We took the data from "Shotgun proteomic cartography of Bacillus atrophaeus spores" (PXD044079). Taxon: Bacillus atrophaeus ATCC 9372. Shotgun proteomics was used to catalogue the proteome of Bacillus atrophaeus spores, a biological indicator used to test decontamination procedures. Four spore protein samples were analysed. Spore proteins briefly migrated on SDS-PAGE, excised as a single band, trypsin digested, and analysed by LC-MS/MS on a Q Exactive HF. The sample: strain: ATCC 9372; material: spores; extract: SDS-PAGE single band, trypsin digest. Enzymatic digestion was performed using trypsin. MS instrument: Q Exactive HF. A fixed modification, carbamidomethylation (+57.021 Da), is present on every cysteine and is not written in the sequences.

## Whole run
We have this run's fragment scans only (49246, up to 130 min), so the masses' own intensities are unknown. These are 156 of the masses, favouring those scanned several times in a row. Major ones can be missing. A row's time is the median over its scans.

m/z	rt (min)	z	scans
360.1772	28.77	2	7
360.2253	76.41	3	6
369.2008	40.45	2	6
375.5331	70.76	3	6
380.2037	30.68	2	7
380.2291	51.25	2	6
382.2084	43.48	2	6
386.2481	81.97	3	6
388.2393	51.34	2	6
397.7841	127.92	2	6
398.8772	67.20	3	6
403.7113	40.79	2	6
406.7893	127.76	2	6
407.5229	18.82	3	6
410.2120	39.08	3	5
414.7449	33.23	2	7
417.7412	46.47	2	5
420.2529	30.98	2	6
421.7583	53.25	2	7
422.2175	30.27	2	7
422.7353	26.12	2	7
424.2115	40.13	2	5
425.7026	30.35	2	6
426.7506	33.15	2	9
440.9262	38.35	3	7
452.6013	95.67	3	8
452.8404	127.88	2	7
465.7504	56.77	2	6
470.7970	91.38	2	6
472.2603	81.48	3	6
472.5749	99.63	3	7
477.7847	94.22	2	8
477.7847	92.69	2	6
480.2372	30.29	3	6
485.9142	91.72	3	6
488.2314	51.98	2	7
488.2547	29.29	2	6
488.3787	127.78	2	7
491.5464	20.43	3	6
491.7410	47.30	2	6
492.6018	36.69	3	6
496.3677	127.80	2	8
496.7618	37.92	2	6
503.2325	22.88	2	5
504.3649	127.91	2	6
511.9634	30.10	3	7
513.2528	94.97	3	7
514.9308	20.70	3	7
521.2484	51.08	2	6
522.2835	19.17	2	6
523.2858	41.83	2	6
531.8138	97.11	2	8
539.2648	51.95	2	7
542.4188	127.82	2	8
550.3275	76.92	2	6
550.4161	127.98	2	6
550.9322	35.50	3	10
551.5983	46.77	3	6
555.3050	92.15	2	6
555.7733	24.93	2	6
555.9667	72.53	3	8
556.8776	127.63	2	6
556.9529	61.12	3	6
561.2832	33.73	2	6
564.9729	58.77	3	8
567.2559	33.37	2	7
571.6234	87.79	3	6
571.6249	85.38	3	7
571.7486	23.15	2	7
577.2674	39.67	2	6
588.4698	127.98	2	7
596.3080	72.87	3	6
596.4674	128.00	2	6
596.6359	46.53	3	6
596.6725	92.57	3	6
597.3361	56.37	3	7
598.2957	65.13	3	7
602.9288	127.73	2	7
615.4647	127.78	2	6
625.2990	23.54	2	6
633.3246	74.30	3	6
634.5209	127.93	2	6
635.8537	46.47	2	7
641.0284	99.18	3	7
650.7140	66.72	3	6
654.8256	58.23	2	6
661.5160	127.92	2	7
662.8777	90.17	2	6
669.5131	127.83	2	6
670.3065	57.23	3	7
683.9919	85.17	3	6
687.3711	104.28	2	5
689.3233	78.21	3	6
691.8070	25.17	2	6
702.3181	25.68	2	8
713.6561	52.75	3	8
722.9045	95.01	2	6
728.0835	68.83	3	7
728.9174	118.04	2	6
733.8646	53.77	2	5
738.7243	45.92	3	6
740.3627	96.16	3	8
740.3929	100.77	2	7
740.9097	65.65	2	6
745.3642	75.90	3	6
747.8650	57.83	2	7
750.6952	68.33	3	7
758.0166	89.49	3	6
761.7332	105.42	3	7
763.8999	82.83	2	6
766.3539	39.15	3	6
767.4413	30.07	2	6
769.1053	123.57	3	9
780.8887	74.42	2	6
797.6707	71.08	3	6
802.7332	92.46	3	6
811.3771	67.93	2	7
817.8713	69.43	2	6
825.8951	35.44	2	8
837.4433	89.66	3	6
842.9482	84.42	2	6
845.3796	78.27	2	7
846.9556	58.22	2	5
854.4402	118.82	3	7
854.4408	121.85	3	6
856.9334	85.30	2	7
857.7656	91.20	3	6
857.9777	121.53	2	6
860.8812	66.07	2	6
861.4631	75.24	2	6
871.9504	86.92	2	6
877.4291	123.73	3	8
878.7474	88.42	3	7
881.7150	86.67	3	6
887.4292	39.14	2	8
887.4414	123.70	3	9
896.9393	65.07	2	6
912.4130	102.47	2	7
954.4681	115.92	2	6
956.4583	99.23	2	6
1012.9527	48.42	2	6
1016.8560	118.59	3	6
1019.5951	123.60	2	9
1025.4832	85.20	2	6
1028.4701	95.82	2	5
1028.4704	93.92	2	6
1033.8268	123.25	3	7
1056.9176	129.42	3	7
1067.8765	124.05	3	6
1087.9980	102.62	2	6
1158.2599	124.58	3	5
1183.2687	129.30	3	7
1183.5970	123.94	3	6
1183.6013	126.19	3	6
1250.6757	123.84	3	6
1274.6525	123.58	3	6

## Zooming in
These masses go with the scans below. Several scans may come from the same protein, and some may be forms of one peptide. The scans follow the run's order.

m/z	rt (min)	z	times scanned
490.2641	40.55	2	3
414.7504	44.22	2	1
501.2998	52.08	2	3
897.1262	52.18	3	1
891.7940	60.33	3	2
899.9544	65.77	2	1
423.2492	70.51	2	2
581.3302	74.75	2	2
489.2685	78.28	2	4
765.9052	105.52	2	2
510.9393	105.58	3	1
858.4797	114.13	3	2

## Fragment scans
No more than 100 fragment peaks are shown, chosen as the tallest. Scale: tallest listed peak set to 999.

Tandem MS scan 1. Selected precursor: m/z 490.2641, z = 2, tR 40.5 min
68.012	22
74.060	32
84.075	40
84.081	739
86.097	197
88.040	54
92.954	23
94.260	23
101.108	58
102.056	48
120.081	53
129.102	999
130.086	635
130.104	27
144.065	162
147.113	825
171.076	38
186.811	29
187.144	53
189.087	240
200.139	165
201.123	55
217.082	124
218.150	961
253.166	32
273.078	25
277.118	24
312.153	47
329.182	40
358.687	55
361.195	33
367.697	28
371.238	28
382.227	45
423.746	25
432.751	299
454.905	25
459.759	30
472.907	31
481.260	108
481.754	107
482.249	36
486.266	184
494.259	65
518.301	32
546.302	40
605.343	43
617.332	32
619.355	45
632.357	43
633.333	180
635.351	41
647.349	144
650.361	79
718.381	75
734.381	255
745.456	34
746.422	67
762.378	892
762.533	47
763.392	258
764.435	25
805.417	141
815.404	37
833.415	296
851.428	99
Candidate: DTLRFEAK, firm, 99%
From: Aminomethyltransferase (gcvT, A0ABN3ZFM5)
Fragment annotation:
* 74.060 = imm(T)
* 84.081 = imm(K-NH3)
* 86.097 = imm(L/I)
* 88.040 = a1
* 101.108 = imm(K)
* 102.056 = imm(E)
* 120.081 = imm(F)
* 129.102 = y1-H2O
* 130.086 = y1-NH3
* 130.104 = y1-H2O isotope
* 147.113 = y1
* 189.087 = a2
* 200.139 = y2-H2O
* 201.123 = y2-NH3
* 217.082 = b2
* 218.150 = y2
* 277.118 = internal FE
* 312.153 = b3-H2O
* 329.182 = y3-H2O
* 371.238 = internal TLR
* 382.227 = y6^2+
* 423.746 = y7-H2O^2+
* 432.751 = y7^2+
* 481.260 = precursor-H2O^2+
* 481.754 = precursor-NH3^2+
* 486.266 = b4
* 494.259 = y4
* 546.302 = internal LRFE
* 605.343 = a5
* 632.357 = y5-H2O
* 633.333 = b5
* 650.361 = y5
* 734.381 = a6
* 746.422 = y6-NH3
* 762.378 = b6
* 805.417 = a7
* 815.404 = b7-H2O
* 833.415 = b7

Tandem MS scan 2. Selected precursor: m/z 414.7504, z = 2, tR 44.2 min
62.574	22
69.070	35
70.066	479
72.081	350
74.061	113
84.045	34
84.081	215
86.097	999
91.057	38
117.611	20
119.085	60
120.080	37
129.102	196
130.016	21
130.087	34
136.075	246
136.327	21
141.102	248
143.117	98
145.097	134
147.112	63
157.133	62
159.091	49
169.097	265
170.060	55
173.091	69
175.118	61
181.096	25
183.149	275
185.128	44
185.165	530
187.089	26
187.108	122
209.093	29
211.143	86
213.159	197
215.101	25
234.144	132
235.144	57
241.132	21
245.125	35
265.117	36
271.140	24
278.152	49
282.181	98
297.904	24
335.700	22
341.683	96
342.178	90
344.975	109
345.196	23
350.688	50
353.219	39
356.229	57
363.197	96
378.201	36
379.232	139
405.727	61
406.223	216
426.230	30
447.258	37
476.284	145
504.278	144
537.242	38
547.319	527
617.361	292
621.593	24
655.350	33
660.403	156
Candidate: APIALTSR, firm, 99%
From: Phosphate butyryltransferase (BATR1942_10350, A0ABM5LYY8)
Fragment annotation:
* 70.066 = imm(P)
* 74.061 = imm(T)
* 86.097 = imm(L/I)
* 141.102 = a2
* 169.097 = b2
* 175.118 = y1
* 245.125 = y2-NH3
* 282.181 = b3
* 353.219 = b4
* 363.197 = y3
* 379.232 = y7^2+
* 476.284 = y4
* 547.319 = y5
* 660.403 = y6

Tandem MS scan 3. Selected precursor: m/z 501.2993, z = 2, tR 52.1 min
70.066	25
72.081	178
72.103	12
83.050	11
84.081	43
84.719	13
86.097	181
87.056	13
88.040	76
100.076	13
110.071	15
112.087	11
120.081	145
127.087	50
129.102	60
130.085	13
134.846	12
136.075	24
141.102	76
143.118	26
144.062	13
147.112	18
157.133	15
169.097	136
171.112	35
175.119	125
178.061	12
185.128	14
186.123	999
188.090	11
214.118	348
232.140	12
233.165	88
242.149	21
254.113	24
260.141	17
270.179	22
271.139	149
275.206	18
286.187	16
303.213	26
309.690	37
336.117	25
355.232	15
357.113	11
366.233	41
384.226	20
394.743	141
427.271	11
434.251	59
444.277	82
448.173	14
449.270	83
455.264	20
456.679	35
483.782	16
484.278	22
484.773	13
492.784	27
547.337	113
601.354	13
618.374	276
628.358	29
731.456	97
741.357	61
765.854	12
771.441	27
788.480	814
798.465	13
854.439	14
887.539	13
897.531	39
Candidate: NVGLALMKR, firm, 99%
From: Aminomethyltransferase (gcvT, A0ABN3ZFM5)
Fragment annotation:
* 72.081 = imm(V)
* 84.081 = imm(K-NH3)
* 86.097 = imm(L/I)
* 87.056 = a1
* 112.087 = imm(R-NH3)
* 143.118 = internal GL-CO
* 157.133 = internal LA-CO
* 171.112 = internal GL
* 175.119 = y1
* 185.128 = internal LA
* 186.123 = a2
* 214.118 = b2
* 242.149 = internal GLA
* 254.113 = b3-NH3
* 260.141 = internal MK
* 270.179 = internal VGL
* 271.139 = b3
* 286.187 = y2-NH3
* 303.213 = y2
* 309.690 = y5^2+
* 355.232 = internal GLAL
* 366.233 = y6^2+
* 384.226 = b4
* 394.743 = y7^2+
* 434.251 = y3
* 444.277 = y8^2+
* 455.264 = b5
* 492.784 = precursor-NH3^2+
* 547.337 = y4
* 618.374 = y5
* 731.456 = y6
* 788.480 = y7
* 887.539 = y8

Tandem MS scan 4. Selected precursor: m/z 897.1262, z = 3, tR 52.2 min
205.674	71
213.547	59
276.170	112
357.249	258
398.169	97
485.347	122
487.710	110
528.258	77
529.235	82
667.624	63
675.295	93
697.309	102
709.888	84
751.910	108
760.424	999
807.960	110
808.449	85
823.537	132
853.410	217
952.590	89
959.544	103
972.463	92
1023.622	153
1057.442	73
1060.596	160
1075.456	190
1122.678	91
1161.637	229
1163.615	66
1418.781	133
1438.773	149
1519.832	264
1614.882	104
Candidate: HGYAVM[Oxidation]QNGTPVGTVTTGTQSPTLKK, good, 90%
From: Aminomethyltransferase (gcvT, A0ABN3ZFM5)
Fragment annotation:
* 487.710 = b9^2+
* 528.258 = b5
* 529.235 = b10-H2O^2+
* 675.295 = b6
* 709.888 = y14^2+
* 807.960 = y16^2+
* 959.544 = y9
* 1057.442 = b10-H2O
* 1060.596 = y10
* 1075.456 = b10
* 1161.637 = y11
* 1418.781 = y14
* 1614.882 = y16
Probable co-eluting peptide: FKPNGEVAEGPAIKPLK (2+, m/z 898.01): b2 276.170, y3 357.249, y8 823.537, y10 1023.622, y11 1122.678, b14 1438.773

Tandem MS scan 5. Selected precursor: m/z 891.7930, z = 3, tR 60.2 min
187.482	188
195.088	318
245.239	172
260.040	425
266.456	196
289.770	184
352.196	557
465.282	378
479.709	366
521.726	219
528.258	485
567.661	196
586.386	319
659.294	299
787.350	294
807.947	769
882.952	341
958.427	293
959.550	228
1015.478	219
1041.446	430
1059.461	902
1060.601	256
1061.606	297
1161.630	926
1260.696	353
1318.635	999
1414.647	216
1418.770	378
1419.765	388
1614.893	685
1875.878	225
Against scan 4, this peptide measures about 16.00 Da lighter. Shared peaks include scan 4's b5, y9, y10, y11, y14, y16 and y16^2+. Moved by the same mass, divided by the ion's charge: that scan's b6 to 659.294, b9^2+ to 479.709, b10 to 1059.461.
Candidate: HGYAVMQNGTPVGTVTTGTQSPTLKK, good, 90%
From: Aminomethyltransferase (gcvT, A0ABN3ZFM5)
Fragment annotation:
* 195.088 = b2
* 479.709 = b9^2+
* 521.726 = b10-NH3^2+
* 528.258 = b5
* 586.386 = y5
* 659.294 = b6
* 787.350 = b7
* 807.947 = y16^2+
* 958.427 = b9
* 959.550 = y9
* 1041.446 = b10-H2O
* 1059.461 = b10
* 1060.601 = y10
* 1061.606 = y10 isotope
* 1161.630 = y11
* 1260.696 = y12
* 1418.770 = y14
* 1419.765 = y14 isotope
* 1614.893 = y16

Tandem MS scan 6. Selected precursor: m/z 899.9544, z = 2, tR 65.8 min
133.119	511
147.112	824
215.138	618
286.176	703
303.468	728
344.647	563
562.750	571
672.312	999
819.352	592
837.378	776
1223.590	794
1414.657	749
Candidate: TIAVAHAEDSEVMQAVK, good, 90%
From: Phosphate butyryltransferase (BATR1942_10350, A0ABM5LYY8)
Fragment annotation:
* 147.112 = y1
* 215.138 = b2
* 286.176 = b3
* 672.312 = y12^2+
* 1223.590 = b12
* 1414.657 = y13

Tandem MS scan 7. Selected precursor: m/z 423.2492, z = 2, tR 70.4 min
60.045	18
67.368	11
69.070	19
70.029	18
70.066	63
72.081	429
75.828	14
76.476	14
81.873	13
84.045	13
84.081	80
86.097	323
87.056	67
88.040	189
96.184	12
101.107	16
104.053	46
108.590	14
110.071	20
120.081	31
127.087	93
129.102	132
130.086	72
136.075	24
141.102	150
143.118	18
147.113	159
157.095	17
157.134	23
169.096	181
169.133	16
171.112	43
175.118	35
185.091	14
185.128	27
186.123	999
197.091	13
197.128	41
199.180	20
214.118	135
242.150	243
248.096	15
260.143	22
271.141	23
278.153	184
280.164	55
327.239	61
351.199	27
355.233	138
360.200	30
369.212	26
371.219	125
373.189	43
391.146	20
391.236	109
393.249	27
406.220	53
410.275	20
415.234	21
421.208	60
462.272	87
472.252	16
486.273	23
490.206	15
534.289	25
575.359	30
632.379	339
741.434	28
Relative to scan 3, this peptide measures about 156.10 Da lighter. Recurring here: that scan's b2 and b3. Moved by the same mass: scan 3's y2 to 147.113 (y1 here), y3 to 278.153 (y2 here), y4 to 391.236 (y3 here), y5 to 462.272 (y4 here), y6 to 575.359 (y5 here).
Candidate: NVGLALMK, firm, 99%
From: Aminomethyltransferase (gcvT, A0ABN3ZFM5)
Fragment annotation:
* 72.081 = imm(V)
* 84.081 = imm(K-NH3)
* 86.097 = imm(L/I)
* 87.056 = a1
* 101.107 = imm(K)
* 104.053 = imm(M)
* 129.102 = y1-H2O
* 130.086 = y1-NH3
* 143.118 = internal GL-CO
* 147.113 = y1
* 157.095 = internal VG
* 157.134 = internal LA-CO
* 171.112 = internal GL
* 185.128 = internal LA
* 186.123 = a2
* 197.091 = b2-NH3
* 214.118 = b2
* 242.150 = internal GLA
* 260.143 = y2-H2O
* 271.141 = b3
* 278.153 = y2
* 355.233 = internal GLAL
* 391.236 = y3
* 462.272 = y4
* 575.359 = y5
* 632.379 = y6

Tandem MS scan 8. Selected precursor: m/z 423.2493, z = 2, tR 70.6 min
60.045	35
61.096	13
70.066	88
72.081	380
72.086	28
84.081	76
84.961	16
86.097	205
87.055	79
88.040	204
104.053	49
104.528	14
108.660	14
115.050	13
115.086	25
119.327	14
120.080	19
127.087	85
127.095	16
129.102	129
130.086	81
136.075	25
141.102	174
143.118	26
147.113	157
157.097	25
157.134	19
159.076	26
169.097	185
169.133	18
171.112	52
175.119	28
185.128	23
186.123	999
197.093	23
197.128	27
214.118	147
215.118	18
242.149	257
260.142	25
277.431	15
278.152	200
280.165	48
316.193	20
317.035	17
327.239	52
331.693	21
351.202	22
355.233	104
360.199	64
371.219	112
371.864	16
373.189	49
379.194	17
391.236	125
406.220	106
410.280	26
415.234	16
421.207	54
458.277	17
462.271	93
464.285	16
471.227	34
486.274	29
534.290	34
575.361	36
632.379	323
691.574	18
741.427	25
The same precursor as scan 7 and at about the same time. Recurring here: that scan's b2, y1, y2, y3, y4, y5 and y6.
Candidate: NVGLALMK, firm, 99%
From: Aminomethyltransferase (gcvT, A0ABN3ZFM5)
Fragment annotation:
* 72.081 = imm(V)
* 84.081 = imm(K-NH3)
* 86.097 = imm(L/I)
* 87.055 = a1
* 104.053 = imm(M)
* 129.102 = y1-H2O
* 130.086 = y1-NH3
* 143.118 = internal GL-CO
* 147.113 = y1
* 157.097 = internal VG
* 157.134 = internal LA-CO
* 171.112 = internal GL
* 185.128 = internal LA
* 186.123 = a2
* 197.093 = b2-NH3
* 214.118 = b2
* 242.149 = internal GLA
* 260.142 = y2-H2O
* 278.152 = y2
* 355.233 = internal GLAL
* 391.236 = y3
* 462.271 = y4
* 575.361 = y5
* 632.379 = y6

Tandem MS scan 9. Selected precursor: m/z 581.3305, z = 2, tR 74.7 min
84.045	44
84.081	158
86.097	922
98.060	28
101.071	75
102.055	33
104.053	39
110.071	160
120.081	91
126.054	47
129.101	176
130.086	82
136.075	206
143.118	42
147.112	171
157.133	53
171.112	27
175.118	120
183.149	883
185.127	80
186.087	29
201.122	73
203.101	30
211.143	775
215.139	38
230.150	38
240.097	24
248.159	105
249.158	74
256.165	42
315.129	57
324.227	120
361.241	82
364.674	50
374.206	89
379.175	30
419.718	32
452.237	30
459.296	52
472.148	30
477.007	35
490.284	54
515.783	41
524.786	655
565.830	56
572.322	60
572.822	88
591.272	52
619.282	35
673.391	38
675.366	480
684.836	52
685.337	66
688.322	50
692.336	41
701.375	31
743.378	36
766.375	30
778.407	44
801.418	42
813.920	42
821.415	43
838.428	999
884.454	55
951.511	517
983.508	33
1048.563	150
Candidate: LPLYGQELTK, firm, 99%
From: Aminomethyltransferase (gcvT, A0ABN3ZFM5)
Fragment annotation:
* 84.045 = imm(E-H2O)
* 84.081 = imm(K-NH3)
* 86.097 = imm(L/I)
* 101.071 = imm(Q)
* 102.055 = imm(E)
* 129.101 = y1-H2O
* 130.086 = y1-NH3
* 136.075 = imm(Y)
* 147.112 = y1
* 183.149 = a2
* 186.087 = internal GQ
* 211.143 = b2
* 215.139 = internal LT
* 230.150 = y2-H2O
* 248.159 = y2
* 315.129 = internal GQE
* 324.227 = b3
* 361.241 = y3
* 374.206 = internal PLY
* 419.718 = y7^2+
* 490.284 = y4
* 515.783 = y9-H2O^2+
* 524.786 = y9^2+
* 572.322 = precursor-H2O^2+
* 675.366 = y6
* 688.322 = internal PLYGQE
* 801.418 = b7
* 838.428 = y7
* 951.511 = y8
* 1048.563 = y9

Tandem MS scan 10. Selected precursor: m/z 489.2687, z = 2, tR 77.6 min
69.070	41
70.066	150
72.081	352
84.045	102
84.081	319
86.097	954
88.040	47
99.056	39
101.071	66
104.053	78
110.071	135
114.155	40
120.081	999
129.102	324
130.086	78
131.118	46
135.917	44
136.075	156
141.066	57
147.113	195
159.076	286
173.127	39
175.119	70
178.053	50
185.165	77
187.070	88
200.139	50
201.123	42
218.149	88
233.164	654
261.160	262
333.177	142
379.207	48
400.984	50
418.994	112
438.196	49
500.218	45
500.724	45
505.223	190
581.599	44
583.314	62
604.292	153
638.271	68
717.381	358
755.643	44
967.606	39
Candidate: FLLVGDGEK, firm, 99%
From: Phosphate butyryltransferase (BATR1942_10350, A0ABM5LYY8)
Fragment annotation:
* 72.081 = imm(V)
* 84.045 = imm(E-H2O)
* 84.081 = imm(K-NH3)
* 86.097 = imm(L/I)
* 88.040 = imm(D)
* 120.081 = imm(F)
* 129.102 = y1-H2O
* 130.086 = y1-NH3
* 147.113 = y1
* 159.076 = internal GE-CO
* 187.070 = internal GE
* 233.164 = a2
* 261.160 = b2
* 333.177 = y3
* 505.223 = y5
* 604.292 = y6
* 717.381 = y7

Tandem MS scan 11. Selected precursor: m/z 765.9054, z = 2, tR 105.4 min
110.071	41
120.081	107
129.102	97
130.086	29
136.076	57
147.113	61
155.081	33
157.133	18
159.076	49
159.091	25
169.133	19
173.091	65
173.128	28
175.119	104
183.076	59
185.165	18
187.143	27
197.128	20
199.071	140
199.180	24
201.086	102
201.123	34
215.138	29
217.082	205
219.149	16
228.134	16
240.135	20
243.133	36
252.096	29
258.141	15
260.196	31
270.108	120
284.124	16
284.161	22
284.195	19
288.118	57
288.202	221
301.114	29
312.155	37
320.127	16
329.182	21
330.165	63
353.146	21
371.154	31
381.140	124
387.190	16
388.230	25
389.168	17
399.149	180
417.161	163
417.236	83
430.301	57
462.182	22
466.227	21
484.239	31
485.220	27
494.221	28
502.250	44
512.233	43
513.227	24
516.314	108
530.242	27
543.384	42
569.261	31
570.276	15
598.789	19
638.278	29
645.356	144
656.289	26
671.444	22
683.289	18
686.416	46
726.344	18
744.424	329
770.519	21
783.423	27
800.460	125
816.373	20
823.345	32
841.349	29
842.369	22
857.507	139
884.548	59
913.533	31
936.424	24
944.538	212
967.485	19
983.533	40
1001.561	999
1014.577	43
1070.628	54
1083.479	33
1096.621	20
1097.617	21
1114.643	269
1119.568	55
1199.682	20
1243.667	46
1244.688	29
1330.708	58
Candidate: EASEIGSIVEVEIR, firm, 99%
From: Aminomethyltransferase (gcvT, A0ABN3ZFM5)
Fragment annotation:
* 159.076 = internal AS
* 173.091 = a2
* 173.128 = internal SI-CO
* 175.119 = y1
* 183.076 = b2-H2O
* 199.071 = internal SE-H2O
* 201.086 = b2
* 201.123 = internal SI
* 215.138 = internal EI-CO
* 217.082 = internal SE
* 243.133 = internal EI
* 270.108 = b3-H2O
* 288.118 = b3
* 288.202 = y2
* 312.155 = internal SEI-H2O
* 330.165 = internal SEI
* 387.190 = internal SEIG
* 389.168 = a4
* 399.149 = b4-H2O
* 417.161 = b4
* 502.250 = a5
* 512.233 = b5-H2O
* 516.314 = y4
* 530.242 = b5
* 569.261 = b6-H2O
* 645.356 = y5
* 656.289 = b7-H2O
* 744.424 = y6
* 857.507 = y7
* 944.538 = y8
* 1001.561 = y9
* 1097.617 = y10-NH3
* 1114.643 = y10
* 1330.708 = y12
Probable co-eluting peptide: LANHSCGTIEAETINGLIDLR (3+, m/z 766.39): b6 683.289, y6 686.416, y7 800.460, b10 1083.479

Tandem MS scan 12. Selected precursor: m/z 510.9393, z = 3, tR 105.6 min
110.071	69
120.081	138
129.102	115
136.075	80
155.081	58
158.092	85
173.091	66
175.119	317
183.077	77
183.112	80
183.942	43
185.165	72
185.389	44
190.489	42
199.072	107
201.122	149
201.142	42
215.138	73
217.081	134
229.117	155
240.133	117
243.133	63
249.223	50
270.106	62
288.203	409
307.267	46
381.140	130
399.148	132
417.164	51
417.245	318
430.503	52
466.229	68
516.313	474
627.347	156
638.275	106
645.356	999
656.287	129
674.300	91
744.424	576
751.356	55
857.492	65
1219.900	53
The same neutral mass as scan 11, at another charge and at about the same time. Recurring here: that scan's b4, y1, y2, y4, y5 and y6.
Candidate: EASEIGSIVEVEIR, firm, 99%
From: Aminomethyltransferase (gcvT, A0ABN3ZFM5)
Fragment annotation:
* 158.092 = y1-NH3
* 173.091 = a2
* 175.119 = y1
* 183.077 = b2-H2O
* 183.112 = internal SI-H2O
* 199.072 = internal SE-H2O
* 201.122 = internal SI
* 215.138 = internal EI-CO
* 217.081 = internal SE
* 229.117 = internal VE
* 243.133 = internal EI
* 270.106 = b3-H2O
* 288.203 = y2
* 399.148 = b4-H2O
* 417.164 = b4
* 417.245 = y3
* 516.313 = y4
* 627.347 = y5-H2O
* 645.356 = y5
* 656.287 = b7-H2O
* 674.300 = b7
* 744.424 = y6

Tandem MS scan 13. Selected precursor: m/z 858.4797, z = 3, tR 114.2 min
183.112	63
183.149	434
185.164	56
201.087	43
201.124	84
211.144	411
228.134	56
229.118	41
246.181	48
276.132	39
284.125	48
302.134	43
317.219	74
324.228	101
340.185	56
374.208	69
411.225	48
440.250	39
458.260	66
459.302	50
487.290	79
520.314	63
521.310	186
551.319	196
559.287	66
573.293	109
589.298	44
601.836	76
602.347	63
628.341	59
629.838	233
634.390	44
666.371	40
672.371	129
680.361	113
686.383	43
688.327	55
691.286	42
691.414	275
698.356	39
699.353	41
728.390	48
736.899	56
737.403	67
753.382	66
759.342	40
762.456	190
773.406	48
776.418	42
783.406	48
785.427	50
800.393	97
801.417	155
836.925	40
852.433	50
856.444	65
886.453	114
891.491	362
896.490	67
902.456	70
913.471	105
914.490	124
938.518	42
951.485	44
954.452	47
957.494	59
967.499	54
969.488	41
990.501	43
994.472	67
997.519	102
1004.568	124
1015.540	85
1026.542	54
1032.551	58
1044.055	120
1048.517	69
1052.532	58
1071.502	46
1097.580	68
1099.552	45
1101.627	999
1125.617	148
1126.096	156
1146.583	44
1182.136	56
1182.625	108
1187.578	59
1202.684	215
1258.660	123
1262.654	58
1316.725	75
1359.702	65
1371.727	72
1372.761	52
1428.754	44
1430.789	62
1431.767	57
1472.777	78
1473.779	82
Compared with scan 9, the neutral mass is about 1411.77 Da heavier. Shared peaks include scan 9's b2, b3 and b7. Moved by the same mass, divided by the ion's charge: scan 9's y7^2+ to 1125.617 (y21^2+ here).
Candidate: LPLYGQELTKDITPIEAGIGFAVK, good, 95%
From: Aminomethyltransferase (gcvT, A0ABN3ZFM5)
Fragment annotation:
* 183.149 = a2
* 201.087 = internal EA
* 201.124 = internal DI-CO
* 211.144 = b2
* 228.134 = internal GIG
* 229.118 = internal DI
* 246.181 = y2
* 276.132 = internal GFA
* 317.219 = y3
* 324.228 = b3
* 340.185 = internal PIE
* 374.208 = internal PLY
* 411.225 = internal PIEA
* 458.260 = internal LTKD
* 487.290 = b4
* 521.310 = y5
* 551.319 = y11^2+
* 559.287 = internal PLYGQ
* 601.836 = y12^2+
* 629.838 = b11^2+
* 634.390 = y6
* 672.371 = b6
* 686.383 = b12^2+
* 688.327 = internal PLYGQE
* 691.414 = y7
* 728.390 = b13-NH3^2+
* 736.899 = b13^2+
* 737.403 = b13^2+ isotope
* 762.456 = y8
* 776.418 = b14-H2O^2+
* 783.406 = b7-H2O
* 785.427 = b14^2+
* 801.417 = b7
* 891.491 = y9
* 896.490 = b8-H2O
* 914.490 = b8
* 997.519 = b9-H2O
* 1004.568 = y10
* 1015.540 = b9
* 1044.055 = y20^2+
* 1101.627 = y11
* 1125.617 = y21^2+
* 1182.136 = y22^2+
* 1202.684 = y12
* 1258.660 = b11
* 1371.727 = b12
* 1430.789 = y14
* 1472.777 = b13
* 1473.779 = b13 isotope

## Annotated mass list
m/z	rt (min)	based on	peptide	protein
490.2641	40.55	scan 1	DTLRFEAK	gcvT
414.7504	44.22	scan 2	APIALTSR	Phosphate butyryltransferase (A0ABM5LYY8)
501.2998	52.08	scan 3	NVGLALMKR	gcvT
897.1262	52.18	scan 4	HGYAVM[Oxidation]QNGTPVGTVTTGTQSPTLKK	gcvT
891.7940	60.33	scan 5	HGYAVMQNGTPVGTVTTGTQSPTLKK	gcvT
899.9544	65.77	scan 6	TIAVAHAEDSEVMQAVK	Phosphate butyryltransferase (A0ABM5LYY8)
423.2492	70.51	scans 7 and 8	NVGLALMK	gcvT
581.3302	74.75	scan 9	LPLYGQELTK	gcvT
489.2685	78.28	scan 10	FLLVGDGEK	Phosphate butyryltransferase (A0ABM5LYY8)
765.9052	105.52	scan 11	EASEIGSIVEVEIR	gcvT
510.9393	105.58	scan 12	EASEIGSIVEVEIR	gcvT
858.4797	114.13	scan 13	LPLYGQELTKDITPIEAGIGFAVK	gcvT

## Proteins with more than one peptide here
- Scans 1, 3, 4, 5, 7, 8, 9, 11, 12 and 13: 7 peptides of Aminomethyltransferase (gcvT, A0ABN3ZFM5). These scans cover residues 229-260 and 298-346 of its 364 residues.
- Scans 2, 6 and 10: 3 peptides of Phosphate butyryltransferase (BATR1942_10350, A0ABM5LYY8). These scans cover residues 17-33, 43-51 and 271-278 of its 301 residues.